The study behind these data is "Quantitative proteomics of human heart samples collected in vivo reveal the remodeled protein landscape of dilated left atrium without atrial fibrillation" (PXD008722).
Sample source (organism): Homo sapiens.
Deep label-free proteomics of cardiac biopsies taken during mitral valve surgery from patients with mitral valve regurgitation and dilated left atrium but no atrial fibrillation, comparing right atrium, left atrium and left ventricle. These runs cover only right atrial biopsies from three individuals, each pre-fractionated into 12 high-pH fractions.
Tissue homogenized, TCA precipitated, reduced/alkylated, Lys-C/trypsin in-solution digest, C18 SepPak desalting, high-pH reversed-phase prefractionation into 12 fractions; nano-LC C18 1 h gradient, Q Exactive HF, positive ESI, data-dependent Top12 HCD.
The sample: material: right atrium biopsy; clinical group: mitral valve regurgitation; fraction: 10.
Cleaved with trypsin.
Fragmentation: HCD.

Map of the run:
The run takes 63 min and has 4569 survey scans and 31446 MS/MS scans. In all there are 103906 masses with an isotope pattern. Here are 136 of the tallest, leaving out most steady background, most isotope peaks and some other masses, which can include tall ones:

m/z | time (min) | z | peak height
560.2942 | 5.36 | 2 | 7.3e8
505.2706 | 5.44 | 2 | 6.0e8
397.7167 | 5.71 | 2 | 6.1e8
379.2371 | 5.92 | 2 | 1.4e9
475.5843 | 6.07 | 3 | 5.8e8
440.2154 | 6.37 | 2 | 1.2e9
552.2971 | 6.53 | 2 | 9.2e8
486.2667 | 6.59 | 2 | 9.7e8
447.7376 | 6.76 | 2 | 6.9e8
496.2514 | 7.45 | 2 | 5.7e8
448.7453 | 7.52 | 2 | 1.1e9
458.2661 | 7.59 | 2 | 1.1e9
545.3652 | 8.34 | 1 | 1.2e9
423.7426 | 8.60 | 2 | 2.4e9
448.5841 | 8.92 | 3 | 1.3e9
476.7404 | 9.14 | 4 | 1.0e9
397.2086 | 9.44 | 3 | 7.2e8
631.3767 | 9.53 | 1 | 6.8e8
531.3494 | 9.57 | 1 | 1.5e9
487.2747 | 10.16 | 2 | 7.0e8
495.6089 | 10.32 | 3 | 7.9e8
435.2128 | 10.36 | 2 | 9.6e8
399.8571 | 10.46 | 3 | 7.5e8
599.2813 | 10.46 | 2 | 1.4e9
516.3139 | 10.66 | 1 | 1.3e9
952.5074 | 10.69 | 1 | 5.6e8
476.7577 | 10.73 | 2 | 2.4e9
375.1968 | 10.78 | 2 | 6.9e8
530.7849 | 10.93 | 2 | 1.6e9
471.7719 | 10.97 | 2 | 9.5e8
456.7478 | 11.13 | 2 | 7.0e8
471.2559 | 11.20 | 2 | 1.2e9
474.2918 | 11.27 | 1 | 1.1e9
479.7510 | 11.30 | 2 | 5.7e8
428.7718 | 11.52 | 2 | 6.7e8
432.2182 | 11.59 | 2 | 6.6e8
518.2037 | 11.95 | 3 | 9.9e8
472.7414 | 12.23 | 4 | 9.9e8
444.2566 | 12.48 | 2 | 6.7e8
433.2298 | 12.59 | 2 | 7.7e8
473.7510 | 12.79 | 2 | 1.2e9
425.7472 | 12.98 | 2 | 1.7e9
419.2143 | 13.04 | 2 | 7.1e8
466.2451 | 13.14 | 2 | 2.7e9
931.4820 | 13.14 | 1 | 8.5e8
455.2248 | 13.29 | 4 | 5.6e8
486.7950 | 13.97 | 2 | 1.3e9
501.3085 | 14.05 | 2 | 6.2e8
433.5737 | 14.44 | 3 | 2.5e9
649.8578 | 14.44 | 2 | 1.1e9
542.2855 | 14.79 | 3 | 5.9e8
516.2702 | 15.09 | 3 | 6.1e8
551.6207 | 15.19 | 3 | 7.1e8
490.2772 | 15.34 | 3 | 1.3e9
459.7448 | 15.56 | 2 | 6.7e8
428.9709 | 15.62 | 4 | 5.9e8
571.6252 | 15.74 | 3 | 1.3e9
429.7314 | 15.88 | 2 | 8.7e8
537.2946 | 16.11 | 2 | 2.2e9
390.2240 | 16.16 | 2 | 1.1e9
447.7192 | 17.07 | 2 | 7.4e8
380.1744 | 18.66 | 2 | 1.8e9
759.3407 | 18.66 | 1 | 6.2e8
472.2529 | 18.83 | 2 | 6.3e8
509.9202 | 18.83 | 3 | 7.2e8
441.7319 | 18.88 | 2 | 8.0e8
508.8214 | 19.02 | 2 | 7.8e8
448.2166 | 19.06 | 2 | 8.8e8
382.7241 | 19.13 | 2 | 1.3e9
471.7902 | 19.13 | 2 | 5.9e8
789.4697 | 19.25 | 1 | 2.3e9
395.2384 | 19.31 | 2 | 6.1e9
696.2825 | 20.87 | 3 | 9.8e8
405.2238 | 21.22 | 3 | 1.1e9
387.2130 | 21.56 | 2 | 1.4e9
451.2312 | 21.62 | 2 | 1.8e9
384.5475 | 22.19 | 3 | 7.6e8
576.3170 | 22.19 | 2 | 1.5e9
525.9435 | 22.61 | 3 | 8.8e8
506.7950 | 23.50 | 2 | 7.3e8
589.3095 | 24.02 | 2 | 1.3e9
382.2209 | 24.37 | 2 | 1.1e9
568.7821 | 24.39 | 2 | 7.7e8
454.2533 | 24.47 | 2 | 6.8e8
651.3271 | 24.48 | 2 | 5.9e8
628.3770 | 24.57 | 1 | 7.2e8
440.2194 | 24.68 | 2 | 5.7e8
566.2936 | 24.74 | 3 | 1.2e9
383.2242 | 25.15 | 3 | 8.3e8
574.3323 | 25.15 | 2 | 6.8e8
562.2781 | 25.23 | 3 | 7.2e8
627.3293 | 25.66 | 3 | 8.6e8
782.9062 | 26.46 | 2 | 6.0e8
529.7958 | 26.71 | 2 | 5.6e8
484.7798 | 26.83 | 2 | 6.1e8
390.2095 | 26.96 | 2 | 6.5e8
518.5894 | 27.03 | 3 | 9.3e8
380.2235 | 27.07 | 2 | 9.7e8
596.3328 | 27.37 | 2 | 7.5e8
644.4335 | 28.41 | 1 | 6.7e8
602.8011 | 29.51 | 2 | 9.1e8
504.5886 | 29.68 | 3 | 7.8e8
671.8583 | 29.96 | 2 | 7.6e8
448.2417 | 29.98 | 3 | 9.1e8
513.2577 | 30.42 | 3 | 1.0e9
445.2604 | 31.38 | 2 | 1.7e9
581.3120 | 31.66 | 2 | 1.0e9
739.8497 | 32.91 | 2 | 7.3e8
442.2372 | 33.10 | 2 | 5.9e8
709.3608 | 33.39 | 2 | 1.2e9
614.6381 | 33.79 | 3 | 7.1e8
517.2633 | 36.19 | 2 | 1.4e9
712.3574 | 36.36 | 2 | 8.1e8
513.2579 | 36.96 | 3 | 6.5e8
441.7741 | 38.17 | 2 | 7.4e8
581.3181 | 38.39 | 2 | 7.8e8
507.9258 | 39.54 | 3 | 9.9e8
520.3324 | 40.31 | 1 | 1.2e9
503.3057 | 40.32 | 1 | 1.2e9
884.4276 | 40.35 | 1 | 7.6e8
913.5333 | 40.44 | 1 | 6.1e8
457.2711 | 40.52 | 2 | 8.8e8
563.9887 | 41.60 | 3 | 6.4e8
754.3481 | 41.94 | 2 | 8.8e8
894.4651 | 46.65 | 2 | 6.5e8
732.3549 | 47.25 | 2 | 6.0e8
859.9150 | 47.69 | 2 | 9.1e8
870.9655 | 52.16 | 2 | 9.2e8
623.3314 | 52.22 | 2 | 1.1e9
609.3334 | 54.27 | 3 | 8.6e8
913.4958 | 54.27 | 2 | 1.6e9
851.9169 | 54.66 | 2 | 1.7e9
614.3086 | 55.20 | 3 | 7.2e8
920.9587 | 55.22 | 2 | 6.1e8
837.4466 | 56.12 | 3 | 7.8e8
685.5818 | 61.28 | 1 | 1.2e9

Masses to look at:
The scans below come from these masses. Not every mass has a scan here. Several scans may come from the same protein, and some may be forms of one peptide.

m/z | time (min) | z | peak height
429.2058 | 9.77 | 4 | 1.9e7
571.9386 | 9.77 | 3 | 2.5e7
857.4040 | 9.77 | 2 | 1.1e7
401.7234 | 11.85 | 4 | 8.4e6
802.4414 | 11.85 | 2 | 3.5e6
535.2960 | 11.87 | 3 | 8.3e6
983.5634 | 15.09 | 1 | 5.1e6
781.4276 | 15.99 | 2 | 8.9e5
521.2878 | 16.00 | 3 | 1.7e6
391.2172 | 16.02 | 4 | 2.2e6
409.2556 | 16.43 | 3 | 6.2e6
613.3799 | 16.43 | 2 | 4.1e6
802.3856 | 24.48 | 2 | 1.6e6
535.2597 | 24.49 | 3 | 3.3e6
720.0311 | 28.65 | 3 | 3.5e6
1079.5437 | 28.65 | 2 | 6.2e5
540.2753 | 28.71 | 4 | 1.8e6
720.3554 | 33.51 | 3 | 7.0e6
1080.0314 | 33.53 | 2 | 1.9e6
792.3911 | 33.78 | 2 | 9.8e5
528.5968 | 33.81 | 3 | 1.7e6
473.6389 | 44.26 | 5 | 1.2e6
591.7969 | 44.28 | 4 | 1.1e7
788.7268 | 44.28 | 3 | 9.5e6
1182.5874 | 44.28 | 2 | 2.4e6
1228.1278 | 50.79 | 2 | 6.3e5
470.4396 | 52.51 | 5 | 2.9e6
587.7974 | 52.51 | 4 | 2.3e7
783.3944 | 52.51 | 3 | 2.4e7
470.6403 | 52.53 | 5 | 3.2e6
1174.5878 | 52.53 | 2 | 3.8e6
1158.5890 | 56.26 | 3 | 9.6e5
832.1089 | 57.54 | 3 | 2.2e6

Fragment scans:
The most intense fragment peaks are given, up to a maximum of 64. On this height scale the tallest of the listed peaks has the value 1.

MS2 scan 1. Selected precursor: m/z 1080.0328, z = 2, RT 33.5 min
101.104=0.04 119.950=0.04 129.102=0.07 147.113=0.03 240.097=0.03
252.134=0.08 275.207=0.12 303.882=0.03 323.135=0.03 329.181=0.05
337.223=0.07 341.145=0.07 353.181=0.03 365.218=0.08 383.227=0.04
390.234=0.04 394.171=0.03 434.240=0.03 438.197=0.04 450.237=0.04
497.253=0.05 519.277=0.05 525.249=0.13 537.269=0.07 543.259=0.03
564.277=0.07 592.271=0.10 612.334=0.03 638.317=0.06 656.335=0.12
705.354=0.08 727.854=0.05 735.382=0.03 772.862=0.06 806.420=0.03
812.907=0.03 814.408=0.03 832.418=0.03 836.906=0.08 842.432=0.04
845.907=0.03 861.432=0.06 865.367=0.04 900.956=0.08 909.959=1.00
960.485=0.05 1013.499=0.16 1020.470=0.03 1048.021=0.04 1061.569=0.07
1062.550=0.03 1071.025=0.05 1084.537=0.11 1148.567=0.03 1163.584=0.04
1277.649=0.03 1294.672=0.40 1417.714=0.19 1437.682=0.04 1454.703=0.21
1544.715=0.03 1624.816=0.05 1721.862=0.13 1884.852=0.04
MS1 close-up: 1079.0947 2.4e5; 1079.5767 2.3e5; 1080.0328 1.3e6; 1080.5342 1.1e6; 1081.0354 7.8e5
Peptide call: (pyro)-QQTPPGLC(cam)PLAGNSVHEDKK
ID confidence: confident, 99%
Fragment assignments:
* 129.102 = y1-H2O
* 147.113 = y1
* 240.097 = b2
* 252.134 = PPG internal
* 275.207 = y2
* 323.135 = b3-H2O
* 341.145 = b3
* 353.181 = TPPG internal
* 365.218 = PPGL internal
* 390.234 = y3
* 438.197 = b4
* 519.277 = y4
* 525.249 = PPGLC(cam) internal
* 564.277 = a6
* 592.271 = b6
* 656.335 = y5
* 705.354 = b7
* 727.854 = y13^2
* 812.907 = y15^2
* 842.432 = y7
* 861.432 = y16^2
* 900.956 = y17-H2O^2
* 909.959 = y17^2
* 960.485 = y18^2
* 1013.499 = y9
* 1071.025 = parent-H2O^2
* 1084.537 = y10
* 1277.649 = y12-NH3
* 1294.672 = y12
* 1437.682 = y13-NH3
* 1454.703 = y13
* 1624.816 = y15
* 1721.862 = y16
* 1884.852 = b18

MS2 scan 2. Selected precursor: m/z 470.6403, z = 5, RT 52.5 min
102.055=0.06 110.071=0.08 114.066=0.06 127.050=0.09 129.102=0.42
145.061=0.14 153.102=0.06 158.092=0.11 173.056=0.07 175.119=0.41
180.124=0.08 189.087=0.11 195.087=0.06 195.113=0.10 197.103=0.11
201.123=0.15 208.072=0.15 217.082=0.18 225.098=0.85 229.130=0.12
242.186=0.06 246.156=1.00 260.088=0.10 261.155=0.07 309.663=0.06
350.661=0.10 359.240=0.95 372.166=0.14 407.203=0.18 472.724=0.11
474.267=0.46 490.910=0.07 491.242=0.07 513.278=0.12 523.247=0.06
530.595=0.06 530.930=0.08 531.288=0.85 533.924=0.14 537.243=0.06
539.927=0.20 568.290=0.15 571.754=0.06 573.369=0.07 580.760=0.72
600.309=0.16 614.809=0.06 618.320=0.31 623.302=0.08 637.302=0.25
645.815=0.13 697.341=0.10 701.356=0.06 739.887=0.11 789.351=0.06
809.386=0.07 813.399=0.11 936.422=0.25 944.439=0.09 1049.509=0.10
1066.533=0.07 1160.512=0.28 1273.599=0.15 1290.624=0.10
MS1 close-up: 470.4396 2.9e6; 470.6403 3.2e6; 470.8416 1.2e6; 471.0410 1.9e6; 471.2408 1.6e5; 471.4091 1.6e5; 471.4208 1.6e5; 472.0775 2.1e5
Peptide call: SHFGRDLMTDLKSEISGDLAR selected as M+1
ID confidence: confident, 99%
Fragment assignments:
* 102.055 = Imm-E
* 110.071 = Imm-H
* 127.050 = SG-H2O internal
* 145.061 = SG internal
* 158.092 = y1-NH3
* 173.056 = GD internal
* 175.119 = y1
* 180.124 = y3^2
* 189.087 = TD-CO internal
* 197.103 = a2
* 201.123 = IS internal
* 217.082 = TD internal
* 225.098 = b2
* 229.130 = y2-NH3
* 242.186 = LK internal
* 246.156 = y2
* 260.088 = SGD internal
* 309.663 = y6^2
* 350.661 = b6^2
* 359.240 = y3
* 372.166 = b3
* 407.203 = b7^2
* 472.724 = b8^2
* 474.267 = y4
* 513.278 = y5-H2O
* 523.247 = b9^2
* 531.288 = y5
* 539.927 = b14^3
* 571.754 = b10-H2O^2
* 580.760 = b10^2
* 600.309 = y6-H2O
* 618.320 = y6
* 637.302 = b11^2
* 701.356 = b12^2
* 809.386 = b14^2
* 813.399 = b7
* 944.439 = b8
* 1160.512 = b10
* 1273.599 = b11

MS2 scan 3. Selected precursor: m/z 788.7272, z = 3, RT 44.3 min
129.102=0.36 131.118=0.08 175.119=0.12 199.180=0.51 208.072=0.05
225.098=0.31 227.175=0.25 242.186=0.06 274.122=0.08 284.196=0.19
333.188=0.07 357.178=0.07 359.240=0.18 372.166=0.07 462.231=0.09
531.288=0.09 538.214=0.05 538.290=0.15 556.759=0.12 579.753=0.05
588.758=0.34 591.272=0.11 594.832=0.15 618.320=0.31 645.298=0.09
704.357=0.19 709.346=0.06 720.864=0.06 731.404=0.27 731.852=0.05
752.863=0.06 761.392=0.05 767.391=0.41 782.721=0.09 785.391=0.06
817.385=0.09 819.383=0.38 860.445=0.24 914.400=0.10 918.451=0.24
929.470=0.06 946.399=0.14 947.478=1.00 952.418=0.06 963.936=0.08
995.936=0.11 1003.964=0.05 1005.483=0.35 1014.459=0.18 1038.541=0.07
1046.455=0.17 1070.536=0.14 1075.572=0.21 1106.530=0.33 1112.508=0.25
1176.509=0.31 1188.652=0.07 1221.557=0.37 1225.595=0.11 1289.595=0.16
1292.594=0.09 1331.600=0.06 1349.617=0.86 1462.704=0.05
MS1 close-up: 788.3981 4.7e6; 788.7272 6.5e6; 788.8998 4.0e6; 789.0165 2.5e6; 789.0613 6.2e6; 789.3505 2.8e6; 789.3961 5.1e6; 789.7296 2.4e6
Peptide call: SHFGRDLM(ox)TDLKSEISGDLAR
ID confidence: confident, 99%
Fragment assignments:
* 175.119 = y1
* 225.098 = b2
* 242.186 = LK internal
* 357.178 = GDLA internal
* 359.240 = y3
* 372.166 = b3
* 531.288 = y5
* 538.290 = y10^2
* 579.753 = b10-H2O^2
* 588.758 = b10^2
* 594.832 = y11^2
* 618.320 = y6
* 645.298 = b11^2
* 709.346 = b12^2
* 731.404 = y7
* 752.863 = b13^2
* 767.391 = parent-CH4SO^3
* 782.721 = parent-H2O^3
* 817.385 = b14^2
* 860.445 = y8
* 929.470 = y9-H2O
* 947.478 = y9
* 1038.541 = y19-CH4SO^2
* 1070.536 = y19^2
* 1075.572 = y10
* 1112.508 = b10-CH4SO
* 1176.509 = b10
* 1188.652 = y11
* 1225.595 = b11-CH4SO
* 1289.595 = b11

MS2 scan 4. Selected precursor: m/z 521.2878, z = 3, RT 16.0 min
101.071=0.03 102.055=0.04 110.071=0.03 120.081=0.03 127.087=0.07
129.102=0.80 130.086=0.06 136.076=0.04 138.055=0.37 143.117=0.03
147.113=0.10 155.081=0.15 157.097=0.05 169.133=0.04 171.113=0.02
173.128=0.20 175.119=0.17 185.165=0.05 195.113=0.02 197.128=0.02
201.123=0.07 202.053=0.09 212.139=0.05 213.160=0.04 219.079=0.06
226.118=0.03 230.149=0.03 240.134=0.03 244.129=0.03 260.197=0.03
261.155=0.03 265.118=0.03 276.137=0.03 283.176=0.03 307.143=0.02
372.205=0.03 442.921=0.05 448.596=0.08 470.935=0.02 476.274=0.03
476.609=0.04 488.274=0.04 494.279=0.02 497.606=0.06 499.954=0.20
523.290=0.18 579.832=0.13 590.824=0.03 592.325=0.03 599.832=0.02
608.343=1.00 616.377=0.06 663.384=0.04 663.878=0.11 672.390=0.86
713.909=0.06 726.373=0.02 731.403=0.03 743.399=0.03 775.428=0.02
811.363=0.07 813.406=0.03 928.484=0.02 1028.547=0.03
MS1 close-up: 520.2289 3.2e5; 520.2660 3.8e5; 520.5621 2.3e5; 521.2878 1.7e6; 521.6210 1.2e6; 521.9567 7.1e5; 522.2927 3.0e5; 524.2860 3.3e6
Peptide call: AM(ox)KGLGTRDNTLIR
ID confidence: confident, 99%
Fragment assignments:
* 143.117 = GL-CO internal
* 155.081 = b2-CH4SO
* 171.113 = GL internal
* 175.119 = y1
* 219.079 = b2
* 276.137 = M(ox)K internal
* 283.176 = b3-CH4SO
* 448.596 = y12^3
* 497.606 = y13^3
* 499.954 = parent-CH4SO^3
* 523.290 = y9^2
* 579.832 = y10^2
* 599.832 = y11-NH3^2
* 608.343 = y11^2
* 616.377 = y5
* 663.384 = y12-H2O^2
* 663.878 = y12-NH3^2
* 672.390 = y12^2
* 731.403 = y6
* 1028.547 = y9-NH3

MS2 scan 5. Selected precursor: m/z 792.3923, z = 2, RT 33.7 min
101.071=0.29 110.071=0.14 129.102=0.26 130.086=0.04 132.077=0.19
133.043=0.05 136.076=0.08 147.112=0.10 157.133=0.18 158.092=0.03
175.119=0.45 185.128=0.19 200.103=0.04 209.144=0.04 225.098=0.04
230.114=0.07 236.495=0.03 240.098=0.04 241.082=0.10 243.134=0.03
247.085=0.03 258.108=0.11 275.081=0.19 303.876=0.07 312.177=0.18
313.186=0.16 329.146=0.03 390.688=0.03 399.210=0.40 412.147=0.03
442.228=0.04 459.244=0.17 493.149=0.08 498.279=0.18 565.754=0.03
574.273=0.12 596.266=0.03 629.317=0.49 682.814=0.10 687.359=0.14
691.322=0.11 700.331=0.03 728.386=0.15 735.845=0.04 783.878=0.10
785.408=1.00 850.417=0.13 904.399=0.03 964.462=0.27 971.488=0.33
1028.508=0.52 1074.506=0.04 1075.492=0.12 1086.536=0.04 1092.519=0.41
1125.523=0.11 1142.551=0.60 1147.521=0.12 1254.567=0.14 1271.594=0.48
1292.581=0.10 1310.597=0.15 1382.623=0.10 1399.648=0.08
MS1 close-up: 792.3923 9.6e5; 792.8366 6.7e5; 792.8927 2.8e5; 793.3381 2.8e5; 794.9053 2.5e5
Peptide call: LAQENGWGVMVSHR
ID confidence: confident, 99%
Fragment assignments:
* 101.071 = Imm-Q
* 110.071 = Imm-H
* 157.133 = a2
* 158.092 = y1-NH3
* 175.119 = y1
* 185.128 = b2
* 200.103 = AQ internal
* 225.098 = SH internal
* 230.114 = QE-CO internal
* 240.098 = QE-H2O internal
* 258.108 = QE internal
* 312.177 = y2
* 313.186 = b3
* 329.146 = AQE internal
* 399.210 = y3
* 442.228 = b4
* 498.279 = y4
* 596.266 = b6-NH3
* 629.317 = y5
* 691.322 = y12-H2O^2
* 700.331 = y12^2
* 728.386 = y6
* 735.845 = y13^2
* 783.878 = parent-NH3^2
* 785.408 = y7
* 971.488 = y8
* 1028.508 = y9
* 1125.523 = y10-NH3
* 1142.551 = y10
* 1254.567 = y11-NH3
* 1271.594 = y11
* 1382.623 = y12-NH3
* 1399.648 = y12

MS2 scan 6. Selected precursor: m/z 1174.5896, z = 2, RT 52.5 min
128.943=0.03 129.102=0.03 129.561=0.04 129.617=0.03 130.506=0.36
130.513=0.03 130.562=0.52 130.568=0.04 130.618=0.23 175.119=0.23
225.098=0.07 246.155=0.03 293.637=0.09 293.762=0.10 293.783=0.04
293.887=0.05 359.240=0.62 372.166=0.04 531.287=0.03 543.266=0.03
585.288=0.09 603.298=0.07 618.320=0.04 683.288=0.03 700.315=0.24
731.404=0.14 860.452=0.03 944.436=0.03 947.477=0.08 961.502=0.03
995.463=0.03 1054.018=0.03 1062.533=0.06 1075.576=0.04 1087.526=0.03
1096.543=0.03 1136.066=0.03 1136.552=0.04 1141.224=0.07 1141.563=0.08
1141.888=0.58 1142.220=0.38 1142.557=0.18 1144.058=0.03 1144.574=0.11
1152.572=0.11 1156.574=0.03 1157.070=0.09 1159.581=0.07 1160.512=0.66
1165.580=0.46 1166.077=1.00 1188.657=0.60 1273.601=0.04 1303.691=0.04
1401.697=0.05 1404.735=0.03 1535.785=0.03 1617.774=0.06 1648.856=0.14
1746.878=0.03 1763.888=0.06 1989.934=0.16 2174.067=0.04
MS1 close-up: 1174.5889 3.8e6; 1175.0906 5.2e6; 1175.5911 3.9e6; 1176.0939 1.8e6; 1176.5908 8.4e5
Against scan 3, the neutral mass is about 16.00 Da lighter. The peaks in common include scan 3's y3, y5, y6, y7, y8, y9, y10 and y11. Moved by the same mass, divided by the ion's charge: scan 3's b10 to 1160.512, b11 to 1273.601, y19^2 to 1062.533.
Peptide call: SHFGRDLMTDLKSEISGDLAR
ID confidence: confident, 99%
Fragment assignments:
* 175.119 = y1
* 225.098 = b2
* 246.155 = y2
* 359.240 = y3
* 372.166 = b3
* 531.287 = y5
* 585.288 = b5
* 618.320 = y6
* 683.288 = b6-NH3
* 700.315 = b6
* 731.404 = y7
* 860.452 = y8
* 944.436 = b8
* 947.477 = y9
* 995.463 = b18^2
* 1054.018 = y19-NH3^2
* 1062.533 = y19^2
* 1075.576 = y10
* 1087.526 = b20^2
* 1160.512 = b10
* 1165.580 = parent-H2O^2
* 1166.077 = parent-NH3^2
* 1188.657 = y11
* 1273.601 = b11
* 1303.691 = y12
* 1401.697 = b12
* 1404.735 = y13
* 1535.785 = y14
* 1617.774 = b14
* 1648.856 = y15
* 1746.878 = y16-NH3
* 1763.888 = y16
* 1989.934 = b18
* 2174.067 = b20

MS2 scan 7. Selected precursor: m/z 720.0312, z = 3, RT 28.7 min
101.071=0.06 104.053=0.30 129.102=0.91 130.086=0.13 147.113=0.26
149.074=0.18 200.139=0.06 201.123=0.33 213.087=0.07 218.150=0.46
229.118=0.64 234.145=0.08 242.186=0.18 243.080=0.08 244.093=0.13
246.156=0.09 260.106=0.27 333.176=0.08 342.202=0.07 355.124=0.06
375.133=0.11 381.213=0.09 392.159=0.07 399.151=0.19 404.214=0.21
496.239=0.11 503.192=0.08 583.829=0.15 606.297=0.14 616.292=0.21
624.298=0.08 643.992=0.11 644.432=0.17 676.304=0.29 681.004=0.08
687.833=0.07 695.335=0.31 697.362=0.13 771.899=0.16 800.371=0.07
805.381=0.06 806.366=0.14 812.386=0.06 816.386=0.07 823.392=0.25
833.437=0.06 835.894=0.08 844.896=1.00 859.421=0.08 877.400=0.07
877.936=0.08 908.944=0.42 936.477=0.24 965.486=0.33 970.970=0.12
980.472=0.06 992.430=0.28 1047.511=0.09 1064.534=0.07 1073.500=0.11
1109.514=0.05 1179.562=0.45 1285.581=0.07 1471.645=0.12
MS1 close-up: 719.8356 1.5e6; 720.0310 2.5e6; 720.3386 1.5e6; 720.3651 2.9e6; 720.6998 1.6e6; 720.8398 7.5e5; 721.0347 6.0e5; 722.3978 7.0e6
Peptide call: VELKGTVRPAN(deam)DFNPDADAK
ID confidence: probable, 95%
Fragment assignments:
* 129.102 = y1-H2O
* 130.086 = y1-NH3
* 147.113 = y1
* 200.139 = y2-H2O
* 201.123 = a2
* 213.087 = PD internal
* 218.150 = y2
* 229.118 = b2
* 242.186 = LK internal
* 333.176 = y3
* 342.202 = b3
* 399.151 = PAN(deam)D internal
* 404.214 = y4
* 583.829 = b11^2
* 606.297 = y17^3
* 616.292 = y6
* 643.992 = y18^3
* 771.899 = b14^2
* 816.386 = y15^2
* 835.894 = y16-H2O^2
* 844.896 = y16^2
* 877.400 = y8
* 877.936 = b16^2
* 908.944 = y17^2
* 965.486 = y18^2
* 970.970 = b18^2
* 992.430 = y9

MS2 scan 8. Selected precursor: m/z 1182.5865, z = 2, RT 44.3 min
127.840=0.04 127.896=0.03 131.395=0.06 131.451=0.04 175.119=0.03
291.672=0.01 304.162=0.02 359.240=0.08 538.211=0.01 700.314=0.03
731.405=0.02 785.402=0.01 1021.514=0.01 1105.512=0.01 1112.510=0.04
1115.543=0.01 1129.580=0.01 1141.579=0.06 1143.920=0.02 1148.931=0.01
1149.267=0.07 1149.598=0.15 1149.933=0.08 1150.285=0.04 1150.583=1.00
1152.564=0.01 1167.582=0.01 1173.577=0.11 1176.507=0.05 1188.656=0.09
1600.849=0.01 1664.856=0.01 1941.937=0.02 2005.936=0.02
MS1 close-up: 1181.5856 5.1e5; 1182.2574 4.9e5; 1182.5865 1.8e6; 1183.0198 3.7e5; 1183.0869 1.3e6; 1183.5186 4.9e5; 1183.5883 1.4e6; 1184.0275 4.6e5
The same neutral mass as scan 3, in a different charge state and at about the same time. The peaks in common include that scan's b10, y1, y3, y7 and y11.
Peptide call: SHFGRDLM(ox)TDLKSEISGDLAR
ID confidence: probable, 90%
Fragment assignments:
* 175.119 = y1
* 359.240 = y3
* 700.314 = b6
* 731.405 = y7
* 1112.510 = b10-CH4SO
* 1150.583 = parent-CH4SO^2
* 1173.577 = parent-H2O^2
* 1176.507 = b10
* 1188.656 = y11
* 1600.849 = y15-CH4SO
* 1664.856 = y15
* 1941.937 = b18-CH4SO
* 2005.936 = b18

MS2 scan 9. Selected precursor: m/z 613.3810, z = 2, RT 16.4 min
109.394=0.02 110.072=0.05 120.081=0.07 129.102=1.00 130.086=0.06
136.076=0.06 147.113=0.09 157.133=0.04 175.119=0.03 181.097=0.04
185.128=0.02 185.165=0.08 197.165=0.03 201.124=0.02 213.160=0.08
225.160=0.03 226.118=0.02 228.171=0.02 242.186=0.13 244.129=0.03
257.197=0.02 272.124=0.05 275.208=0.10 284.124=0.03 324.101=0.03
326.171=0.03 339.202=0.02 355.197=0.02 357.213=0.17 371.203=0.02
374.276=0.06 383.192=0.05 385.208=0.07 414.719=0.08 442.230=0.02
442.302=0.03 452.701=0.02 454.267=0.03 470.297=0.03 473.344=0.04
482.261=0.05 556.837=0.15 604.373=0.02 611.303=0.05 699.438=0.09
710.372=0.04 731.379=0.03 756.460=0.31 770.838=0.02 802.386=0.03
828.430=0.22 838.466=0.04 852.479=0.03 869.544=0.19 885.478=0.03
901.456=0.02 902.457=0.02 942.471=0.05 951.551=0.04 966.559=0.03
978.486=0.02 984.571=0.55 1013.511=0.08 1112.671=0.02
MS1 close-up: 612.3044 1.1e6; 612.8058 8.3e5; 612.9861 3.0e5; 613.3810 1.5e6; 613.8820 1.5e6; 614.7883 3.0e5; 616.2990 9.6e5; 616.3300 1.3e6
Peptide call: LKDIGPEVVKK
ID confidence: confident, 99%
Fragment assignments:
* 129.102 = y1-H2O
* 130.086 = y1-NH3
* 147.113 = y1
* 225.160 = b2-NH3
* 228.171 = VK internal
* 242.186 = b2
* 244.129 = KD internal
* 257.197 = y2-H2O
* 275.208 = y2
* 284.124 = GPE internal
* 326.171 = PEV internal
* 339.202 = b3-H2O
* 357.213 = b3
* 374.276 = y3
* 383.192 = DIGP internal
* 442.302 = a4
* 470.297 = b4
* 473.344 = y4
* 556.837 = y10^2
* 604.373 = parent-H2O^2
* 699.438 = y6
* 756.460 = y7
* 852.479 = b8
* 869.544 = y8
* 951.551 = b9
* 966.559 = y9-H2O
* 984.571 = y9
* 1112.671 = y10

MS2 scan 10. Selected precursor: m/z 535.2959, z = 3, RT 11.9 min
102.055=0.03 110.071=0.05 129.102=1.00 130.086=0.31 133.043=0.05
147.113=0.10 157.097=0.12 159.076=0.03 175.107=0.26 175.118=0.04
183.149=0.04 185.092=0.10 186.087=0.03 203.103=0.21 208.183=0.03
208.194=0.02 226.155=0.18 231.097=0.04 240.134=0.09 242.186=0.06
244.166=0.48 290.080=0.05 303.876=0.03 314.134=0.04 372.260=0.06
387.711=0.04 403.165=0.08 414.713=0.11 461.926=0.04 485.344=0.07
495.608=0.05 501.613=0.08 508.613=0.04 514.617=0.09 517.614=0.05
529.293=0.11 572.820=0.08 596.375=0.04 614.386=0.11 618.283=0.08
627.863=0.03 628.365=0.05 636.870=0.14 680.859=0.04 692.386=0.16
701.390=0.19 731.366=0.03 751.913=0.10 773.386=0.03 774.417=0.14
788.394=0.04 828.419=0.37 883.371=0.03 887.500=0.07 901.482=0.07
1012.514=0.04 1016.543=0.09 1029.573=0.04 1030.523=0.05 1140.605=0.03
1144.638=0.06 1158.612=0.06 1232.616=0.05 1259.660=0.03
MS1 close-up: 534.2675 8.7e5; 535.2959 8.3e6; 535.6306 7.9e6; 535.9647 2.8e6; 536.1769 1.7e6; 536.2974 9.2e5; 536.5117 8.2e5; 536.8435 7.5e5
Peptide call: TTEKKELC(cam)ELKPK
ID confidence: confident, 99%
Fragment assignments:
* 102.055 = Imm-E
* 129.102 = y1-H2O
* 130.086 = y1-NH3
* 133.043 = Imm-C(cam)
* 147.113 = y1
* 175.107 = a2
* 185.092 = b2-H2O
* 203.103 = b2
* 226.155 = y2-H2O
* 231.097 = TE internal
* 242.186 = LK internal
* 244.166 = y2
* 290.080 = C(cam)E internal
* 314.134 = b3-H2O
* 372.260 = y3
* 387.711 = y6^2
* 403.165 = ELC(cam) internal
* 485.344 = y4
* 501.613 = y12^3
* 529.293 = parent-H2O^3
* 572.820 = y9^2
* 596.375 = y5-H2O
* 614.386 = y5
* 627.863 = y10-H2O^2
* 636.870 = y10^2
* 680.859 = b11^2
* 692.386 = y11-H2O^2
* 701.390 = y11^2
* 751.913 = y12^2
* 774.417 = y6
* 887.500 = y7
* 1016.543 = y8
* 1144.638 = y9
* 1232.616 = b10

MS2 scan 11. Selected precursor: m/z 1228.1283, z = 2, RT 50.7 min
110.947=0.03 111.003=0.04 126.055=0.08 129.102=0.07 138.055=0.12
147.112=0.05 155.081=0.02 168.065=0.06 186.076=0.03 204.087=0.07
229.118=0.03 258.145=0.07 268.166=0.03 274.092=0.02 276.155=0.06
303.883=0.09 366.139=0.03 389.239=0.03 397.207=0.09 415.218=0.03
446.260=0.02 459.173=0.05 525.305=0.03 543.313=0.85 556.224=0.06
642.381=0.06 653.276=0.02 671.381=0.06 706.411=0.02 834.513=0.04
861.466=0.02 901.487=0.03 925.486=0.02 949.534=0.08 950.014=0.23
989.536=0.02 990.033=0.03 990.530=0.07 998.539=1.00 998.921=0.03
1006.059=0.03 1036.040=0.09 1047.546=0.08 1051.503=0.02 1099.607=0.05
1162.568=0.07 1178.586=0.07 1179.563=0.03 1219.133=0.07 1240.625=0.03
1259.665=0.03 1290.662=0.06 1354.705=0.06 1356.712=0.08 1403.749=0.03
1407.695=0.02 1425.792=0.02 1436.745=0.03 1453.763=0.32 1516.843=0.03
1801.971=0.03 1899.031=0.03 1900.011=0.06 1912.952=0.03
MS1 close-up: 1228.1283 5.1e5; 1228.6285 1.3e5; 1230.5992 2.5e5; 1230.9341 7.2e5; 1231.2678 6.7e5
Peptide call: LDDDPPPSTLLKDYQNVPGIEK selected as M+1
ID confidence: confident, 99%
Fragment assignments:
* 129.102 = y1-H2O
* 147.112 = y1
* 155.081 = PG internal
* 229.118 = b2
* 258.145 = y2-H2O
* 268.166 = PGI internal
* 276.155 = y2
* 389.239 = y3
* 397.207 = PGIE internal
* 446.260 = y4
* 459.173 = b4
* 525.305 = y5-H2O
* 543.313 = y5
* 556.224 = b5
* 642.381 = y6
* 653.276 = b6
* 901.487 = y16^2
* 950.014 = y17^2
* 989.536 = y18-H2O^2
* 990.033 = y18-NH3^2
* 990.530 = y18-NH3^2 iso1
* 998.539 = y18^2
* 1047.546 = y9
* 1051.503 = b10
* 1162.568 = y10
* 1290.662 = y11
* 1403.749 = y12
* 1407.695 = b13
* 1516.843 = y13
* 1801.971 = y16
* 1899.031 = y17

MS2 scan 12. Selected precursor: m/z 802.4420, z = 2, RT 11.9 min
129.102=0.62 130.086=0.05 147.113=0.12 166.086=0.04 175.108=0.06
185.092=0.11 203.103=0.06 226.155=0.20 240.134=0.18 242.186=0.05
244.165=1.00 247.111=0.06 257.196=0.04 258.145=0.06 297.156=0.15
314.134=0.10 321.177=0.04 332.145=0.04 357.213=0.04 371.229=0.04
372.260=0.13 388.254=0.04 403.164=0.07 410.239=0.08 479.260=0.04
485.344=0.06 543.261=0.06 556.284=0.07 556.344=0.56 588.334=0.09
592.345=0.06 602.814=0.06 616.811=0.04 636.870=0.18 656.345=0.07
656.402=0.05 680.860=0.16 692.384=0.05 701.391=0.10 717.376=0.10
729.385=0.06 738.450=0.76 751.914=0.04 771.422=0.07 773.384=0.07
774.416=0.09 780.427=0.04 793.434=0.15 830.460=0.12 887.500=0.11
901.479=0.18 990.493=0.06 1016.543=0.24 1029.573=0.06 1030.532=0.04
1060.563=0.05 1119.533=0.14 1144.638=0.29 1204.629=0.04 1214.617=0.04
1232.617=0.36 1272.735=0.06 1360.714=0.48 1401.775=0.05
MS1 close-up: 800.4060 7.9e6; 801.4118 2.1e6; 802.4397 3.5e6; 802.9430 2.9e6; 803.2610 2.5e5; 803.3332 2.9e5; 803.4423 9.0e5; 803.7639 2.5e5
The same neutral mass as scan 10, in a different charge state and at about the same time. Recurring here: that scan's y4, y6, y7, y8, y9, y10^2, y11^2 and y12^2.
Peptide call: TTEKKELC(cam)ELKPK
ID confidence: confident, 99%
Fragment assignments:
* 129.102 = y1-H2O
* 130.086 = y1-NH3
* 147.113 = y1
* 175.108 = a2
* 185.092 = b2-H2O
* 203.103 = b2
* 226.155 = y2-H2O
* 240.134 = EK-H2O internal
* 242.186 = LK internal
* 244.165 = y2
* 257.196 = KK internal
* 258.145 = EK internal
* 314.134 = b3-H2O
* 332.145 = b3
* 371.229 = KEL internal
* 372.260 = y3
* 403.164 = ELC(cam) internal
* 485.344 = y4
* 588.334 = b5
* 616.811 = b10^2
* 636.870 = y10^2
* 680.860 = b11^2
* 692.384 = y11-H2O^2
* 701.391 = y11^2
* 717.376 = b6
* 729.385 = b12^2
* 751.914 = y12^2
* 774.416 = y6
* 793.434 = parent-H2O^2
* 830.460 = b7
* 887.500 = y7
* 990.493 = b8
* 1016.543 = y8
* 1119.533 = b9
* 1144.638 = y9
* 1204.629 = a10
* 1214.617 = b10-H2O
* 1232.617 = b10
* 1272.735 = y10
* 1360.714 = b11
* 1401.775 = y11

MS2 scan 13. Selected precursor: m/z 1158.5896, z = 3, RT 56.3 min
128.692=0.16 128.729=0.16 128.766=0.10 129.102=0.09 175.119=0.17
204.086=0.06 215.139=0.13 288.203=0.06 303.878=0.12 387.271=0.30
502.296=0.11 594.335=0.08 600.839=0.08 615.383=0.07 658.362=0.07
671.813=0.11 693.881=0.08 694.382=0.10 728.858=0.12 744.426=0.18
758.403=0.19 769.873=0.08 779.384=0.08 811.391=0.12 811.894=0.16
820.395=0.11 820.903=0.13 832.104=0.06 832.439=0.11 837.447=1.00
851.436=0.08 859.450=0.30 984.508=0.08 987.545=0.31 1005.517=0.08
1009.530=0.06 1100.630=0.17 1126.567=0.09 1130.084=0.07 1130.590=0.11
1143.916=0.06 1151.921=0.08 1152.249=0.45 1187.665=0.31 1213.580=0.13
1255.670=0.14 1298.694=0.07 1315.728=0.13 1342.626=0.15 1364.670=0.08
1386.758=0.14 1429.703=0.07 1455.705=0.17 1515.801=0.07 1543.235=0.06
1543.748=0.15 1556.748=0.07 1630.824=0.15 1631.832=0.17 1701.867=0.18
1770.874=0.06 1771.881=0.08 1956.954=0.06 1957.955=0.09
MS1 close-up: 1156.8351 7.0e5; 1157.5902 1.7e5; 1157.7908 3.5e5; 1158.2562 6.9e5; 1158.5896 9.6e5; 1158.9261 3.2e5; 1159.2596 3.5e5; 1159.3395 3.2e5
Peptide call: EISELRQQNDELTTLADEAQSLKDEIDVLR selected as M+2
ID confidence: confident, 99%
Fragment assignments:
* 175.119 = y1
* 215.139 = a2
* 288.203 = y2
* 387.271 = y3
* 502.296 = y4
* 594.335 = y10^2
* 615.383 = y5
* 658.362 = y11^2
* 671.813 = b11^2
* 693.881 = y12^2
* 694.382 = y12^2 iso1
* 744.426 = y6
* 758.403 = y13^2
* 769.873 = b13-H2O^2
* 820.395 = b14-H2O^2
* 820.903 = b14-H2O^2 iso1
* 851.436 = y15^2
* 859.450 = y7
* 984.508 = b8
* 987.545 = y8
* 1100.630 = y9
* 1130.084 = y20^2
* 1130.590 = y20^2 iso1
* 1151.921 = parent-H2O^3
* 1152.249 = parent-NH3^3
* 1187.665 = y10
* 1213.580 = b10
* 1298.694 = y11-NH3
* 1315.728 = y11
* 1342.626 = b11
* 1364.670 = b24^2
* 1386.758 = y12
* 1455.705 = b12
* 1515.801 = y13
* 1543.235 = b27^2
* 1543.748 = b27^2 iso1
* 1556.748 = b13
* 1630.824 = y14
* 1631.832 = y14 iso1
* 1701.867 = y15
* 1770.874 = b15
* 1771.881 = b15 iso1
* 1956.954 = b17
* 1957.955 = b17 iso1

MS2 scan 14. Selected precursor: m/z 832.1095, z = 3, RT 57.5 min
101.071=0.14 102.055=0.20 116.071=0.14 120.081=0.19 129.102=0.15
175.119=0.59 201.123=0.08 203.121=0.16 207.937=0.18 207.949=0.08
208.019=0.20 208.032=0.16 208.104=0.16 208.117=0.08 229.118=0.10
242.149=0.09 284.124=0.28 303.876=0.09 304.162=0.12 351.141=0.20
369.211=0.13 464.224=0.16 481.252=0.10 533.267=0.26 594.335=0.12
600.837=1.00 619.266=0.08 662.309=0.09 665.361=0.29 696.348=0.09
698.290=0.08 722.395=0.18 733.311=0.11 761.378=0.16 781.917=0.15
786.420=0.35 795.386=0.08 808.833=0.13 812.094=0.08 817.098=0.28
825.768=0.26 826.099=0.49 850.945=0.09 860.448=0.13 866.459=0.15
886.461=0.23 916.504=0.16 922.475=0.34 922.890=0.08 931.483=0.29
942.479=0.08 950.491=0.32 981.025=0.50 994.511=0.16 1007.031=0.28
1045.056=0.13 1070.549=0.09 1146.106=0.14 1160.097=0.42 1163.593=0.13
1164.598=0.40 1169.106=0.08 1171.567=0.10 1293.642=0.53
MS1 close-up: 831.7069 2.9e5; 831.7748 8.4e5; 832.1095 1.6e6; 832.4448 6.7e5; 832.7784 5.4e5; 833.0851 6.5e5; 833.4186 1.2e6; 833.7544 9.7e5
Peptide call: unassigned

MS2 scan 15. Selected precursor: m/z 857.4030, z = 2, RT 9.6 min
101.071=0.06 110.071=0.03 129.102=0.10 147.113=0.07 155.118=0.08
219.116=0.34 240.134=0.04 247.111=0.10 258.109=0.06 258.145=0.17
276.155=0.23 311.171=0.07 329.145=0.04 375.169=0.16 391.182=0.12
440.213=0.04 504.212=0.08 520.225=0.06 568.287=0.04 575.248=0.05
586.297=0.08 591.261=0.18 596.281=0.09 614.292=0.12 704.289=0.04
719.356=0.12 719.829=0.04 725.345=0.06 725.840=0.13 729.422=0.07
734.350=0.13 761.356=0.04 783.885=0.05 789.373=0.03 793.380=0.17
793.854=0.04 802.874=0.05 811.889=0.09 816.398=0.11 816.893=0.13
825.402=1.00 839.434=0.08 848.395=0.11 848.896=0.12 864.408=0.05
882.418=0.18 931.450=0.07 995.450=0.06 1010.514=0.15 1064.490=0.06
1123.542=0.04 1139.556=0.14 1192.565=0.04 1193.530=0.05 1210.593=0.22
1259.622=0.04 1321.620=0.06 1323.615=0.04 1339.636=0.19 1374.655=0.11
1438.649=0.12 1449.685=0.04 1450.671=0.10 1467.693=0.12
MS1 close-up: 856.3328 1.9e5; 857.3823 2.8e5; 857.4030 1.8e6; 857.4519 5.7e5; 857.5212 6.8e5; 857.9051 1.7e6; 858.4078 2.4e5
Peptide call: M(ox)VQEAEKYKAEDEK
ID confidence: confident, 99%
Fragment assignments:
* 101.071 = Imm-Q
* 129.102 = y1-H2O
* 147.113 = y1
* 219.116 = a2
* 247.111 = b2
* 258.109 = QE internal
* 258.145 = y2-H2O
* 276.155 = y2
* 311.171 = b3-CH4SO
* 329.145 = QEA internal
* 375.169 = b3
* 391.182 = y3
* 440.213 = b4-CH4SO
* 504.212 = b4
* 520.225 = y4
* 575.248 = b5
* 591.261 = y5
* 704.289 = b6
* 719.356 = y6
* 719.829 = b12^2
* 725.345 = y12-H2O^2
* 725.840 = y12-NH3^2
* 734.350 = y12^2
* 783.885 = y13^2
* 825.402 = parent-CH4SO^2
* 848.395 = parent-H2O^2
* 848.896 = parent-NH3^2
* 864.408 = y7-H2O
* 882.418 = y7
* 931.450 = b8-CH4SO
* 995.450 = b8
* 1010.514 = y8
* 1123.542 = b9
* 1139.556 = y9
* 1210.593 = y10
* 1259.622 = b11-CH4SO
* 1321.620 = y11-H2O
* 1323.615 = b11
* 1339.636 = y11
* 1374.655 = b12-CH4SO
* 1438.649 = b12
* 1449.685 = y12-H2O
* 1450.671 = y12-NH3
* 1467.693 = y12

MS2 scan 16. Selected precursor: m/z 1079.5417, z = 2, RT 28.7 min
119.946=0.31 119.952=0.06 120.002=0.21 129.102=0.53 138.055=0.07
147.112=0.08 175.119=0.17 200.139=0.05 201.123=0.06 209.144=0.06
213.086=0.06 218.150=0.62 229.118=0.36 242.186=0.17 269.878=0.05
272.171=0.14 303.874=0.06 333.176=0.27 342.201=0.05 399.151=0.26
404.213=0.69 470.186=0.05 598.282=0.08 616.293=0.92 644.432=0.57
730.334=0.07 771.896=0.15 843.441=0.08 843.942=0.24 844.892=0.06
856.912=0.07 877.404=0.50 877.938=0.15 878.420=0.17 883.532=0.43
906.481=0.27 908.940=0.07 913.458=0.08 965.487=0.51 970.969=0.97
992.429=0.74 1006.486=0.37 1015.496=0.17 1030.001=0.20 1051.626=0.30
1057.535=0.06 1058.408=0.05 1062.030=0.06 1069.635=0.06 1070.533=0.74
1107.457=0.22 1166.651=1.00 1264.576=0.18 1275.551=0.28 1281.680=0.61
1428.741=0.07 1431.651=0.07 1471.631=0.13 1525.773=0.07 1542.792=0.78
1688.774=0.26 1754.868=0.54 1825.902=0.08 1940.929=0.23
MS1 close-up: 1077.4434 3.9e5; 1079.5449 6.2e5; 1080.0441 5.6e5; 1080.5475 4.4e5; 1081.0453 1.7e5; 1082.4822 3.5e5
The same neutral mass as scan 7, at another charge and at about the same time. The peaks in common include that scan's y3, y4, y6, y8, y9, y16^2, y17^2 and y18^2.
Peptide call: VELKGTVRPAN(deam)DFNPDADAK
ID confidence: confident, 99%
Fragment assignments:
* 129.102 = y1-H2O
* 147.112 = y1
* 200.139 = y2-H2O
* 201.123 = a2
* 213.086 = PD internal
* 218.150 = y2
* 229.118 = b2
* 242.186 = LK internal
* 333.176 = y3
* 342.201 = b3
* 399.151 = PAN(deam)D internal
* 404.213 = y4
* 470.186 = PDADA internal
* 598.282 = y6-H2O
* 616.293 = y6
* 730.334 = y7
* 771.896 = b14^2
* 844.892 = y16^2
* 877.404 = y8
* 877.938 = b16^2
* 883.532 = b8
* 908.940 = y17^2
* 913.458 = b17^2
* 965.487 = y18^2
* 970.969 = b18^2
* 992.429 = y9
* 1006.486 = b19^2
* 1030.001 = y19^2
* 1051.626 = b10
* 1070.533 = parent-H2O^2
* 1107.457 = y10
* 1166.651 = b11
* 1275.551 = y12
* 1281.680 = b12
* 1428.741 = b13
* 1431.651 = y13
* 1525.773 = b14-NH3
* 1542.792 = b14
* 1688.774 = y16
* 1754.868 = b16
* 1825.902 = b17
* 1940.929 = b18

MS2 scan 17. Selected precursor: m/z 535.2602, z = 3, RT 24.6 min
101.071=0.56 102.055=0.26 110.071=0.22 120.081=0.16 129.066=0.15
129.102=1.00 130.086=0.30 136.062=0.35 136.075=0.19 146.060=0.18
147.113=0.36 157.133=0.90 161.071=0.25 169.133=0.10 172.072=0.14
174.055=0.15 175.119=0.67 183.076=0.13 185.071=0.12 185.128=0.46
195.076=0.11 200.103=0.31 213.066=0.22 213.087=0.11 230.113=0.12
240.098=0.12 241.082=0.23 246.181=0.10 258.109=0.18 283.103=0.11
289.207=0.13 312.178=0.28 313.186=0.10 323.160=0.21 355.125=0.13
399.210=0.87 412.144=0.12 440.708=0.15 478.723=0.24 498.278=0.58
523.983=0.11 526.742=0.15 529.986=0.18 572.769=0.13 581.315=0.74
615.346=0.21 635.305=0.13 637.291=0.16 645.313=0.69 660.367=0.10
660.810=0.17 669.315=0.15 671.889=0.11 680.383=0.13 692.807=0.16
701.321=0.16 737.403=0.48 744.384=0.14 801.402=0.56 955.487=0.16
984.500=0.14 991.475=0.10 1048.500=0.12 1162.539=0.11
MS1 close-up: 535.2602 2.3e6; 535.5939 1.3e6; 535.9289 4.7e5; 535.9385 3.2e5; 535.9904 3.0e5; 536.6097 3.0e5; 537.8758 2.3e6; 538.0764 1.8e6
Against scan 5, this peptide measures about 19.99 Da heavier. Shared peaks include scan 5's b2, b3, y1, y2, y3 and y4. Shifted by that mass: scan 5's y8 to 991.475, y9 to 1048.500, y10 to 1162.539.
Peptide call: LAQENGW(kyn)GVM(ox)VSHR
ID confidence: probable, 90%
Fragment assignments:
* 101.071 = Imm-Q
* 102.055 = Imm-E
* 110.071 = Imm-H
* 157.133 = a2
* 175.119 = y1
* 185.128 = b2
* 312.178 = y2
* 313.186 = b3
* 323.160 = y5^2
* 399.210 = y3
* 498.278 = y4
* 572.769 = y10-H2O^2
* 581.315 = y5-CH4SO
* 637.291 = y11-H2O^2
* 645.313 = y5
* 680.383 = y6-CH4SO
* 701.321 = y12-H2O^2
* 737.403 = y7-CH4SO
* 744.384 = y6
* 801.402 = y7
* 984.500 = y9-CH4SO
* 991.475 = y8
* 1048.500 = y9
* 1162.539 = y10

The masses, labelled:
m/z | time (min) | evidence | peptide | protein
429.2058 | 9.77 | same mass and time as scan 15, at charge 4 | M(ox)VQEAEKYKAEDEK | HSPA8
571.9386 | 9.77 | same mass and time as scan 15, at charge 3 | M(ox)VQEAEKYKAEDEK | HSPA8
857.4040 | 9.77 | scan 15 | M(ox)VQEAEKYKAEDEK | HSPA8
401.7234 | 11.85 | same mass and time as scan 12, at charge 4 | TTEKKELC(cam)ELKPK | CHORDC1
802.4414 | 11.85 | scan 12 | TTEKKELC(cam)ELKPK | CHORDC1
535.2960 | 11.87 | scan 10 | TTEKKELC(cam)ELKPK | CHORDC1
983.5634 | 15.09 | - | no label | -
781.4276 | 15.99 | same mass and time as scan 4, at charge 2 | AM(ox)KGLGTRDNTLIR | ANXA6
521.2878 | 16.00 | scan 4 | AM(ox)KGLGTRDNTLIR | ANXA6
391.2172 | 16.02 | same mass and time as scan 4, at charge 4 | AM(ox)KGLGTRDNTLIR | ANXA6
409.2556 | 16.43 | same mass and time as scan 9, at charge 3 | LKDIGPEVVKK | HSD17B4
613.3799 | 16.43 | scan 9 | LKDIGPEVVKK | HSD17B4
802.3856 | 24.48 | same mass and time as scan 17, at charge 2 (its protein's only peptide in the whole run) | LAQENGW(kyn)GVM(ox)VSHR | ENO2 (rests on one peptide)
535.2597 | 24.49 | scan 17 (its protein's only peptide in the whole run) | LAQENGW(kyn)GVM(ox)VSHR | ENO2 (rests on one peptide)
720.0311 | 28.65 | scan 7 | VELKGTVRPAN(deam)DFNPDADAK | ANXA6
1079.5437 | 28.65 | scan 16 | VELKGTVRPAN(deam)DFNPDADAK | ANXA6
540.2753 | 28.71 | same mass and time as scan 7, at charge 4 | VELKGTVRPAN(deam)DFNPDADAK | ANXA6
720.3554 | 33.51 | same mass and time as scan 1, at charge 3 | (pyro)-QQTPPGLC(cam)PLAGNSVHEDKK | REXO2
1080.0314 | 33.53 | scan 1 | (pyro)-QQTPPGLC(cam)PLAGNSVHEDKK | REXO2
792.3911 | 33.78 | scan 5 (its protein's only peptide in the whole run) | LAQENGWGVMVSHR | ENO2 (rests on one peptide)
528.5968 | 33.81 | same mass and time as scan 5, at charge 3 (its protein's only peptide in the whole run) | LAQENGWGVMVSHR | ENO2 (rests on one peptide)
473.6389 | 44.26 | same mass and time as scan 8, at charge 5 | SHFGRDLM(ox)TDLKSEISGDLAR | ANXA6
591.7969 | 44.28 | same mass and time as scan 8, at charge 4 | SHFGRDLM(ox)TDLKSEISGDLAR | ANXA6
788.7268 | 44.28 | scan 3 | SHFGRDLM(ox)TDLKSEISGDLAR | ANXA6
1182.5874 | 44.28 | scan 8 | SHFGRDLM(ox)TDLKSEISGDLAR | ANXA6
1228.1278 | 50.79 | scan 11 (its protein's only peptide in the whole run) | LDDDPPPSTLLKDYQNVPGIEK selected as M+1 | MRPS15 (rests on one peptide)
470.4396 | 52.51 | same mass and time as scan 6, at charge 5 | SHFGRDLMTDLKSEISGDLAR | ANXA6
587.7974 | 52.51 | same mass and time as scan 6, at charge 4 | SHFGRDLMTDLKSEISGDLAR | ANXA6
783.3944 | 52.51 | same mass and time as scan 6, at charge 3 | SHFGRDLMTDLKSEISGDLAR | ANXA6
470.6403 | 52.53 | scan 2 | SHFGRDLMTDLKSEISGDLAR selected as M+1 | ANXA6
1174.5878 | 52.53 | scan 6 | SHFGRDLMTDLKSEISGDLAR | ANXA6
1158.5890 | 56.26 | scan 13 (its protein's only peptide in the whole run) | EISELRQQNDELTTLADEAQSLKDEIDVLR selected as M+2 | HOOK3 (rests on one peptide)
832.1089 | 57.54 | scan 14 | no label | -

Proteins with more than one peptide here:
- Scans 2, 3, 4, 6, 7, 8 and 16: 3 peptides of Annexin A6 (ANXA6, P08133). These scans cover residues 263-276, 351-370 and 407-427 of its 673 residues.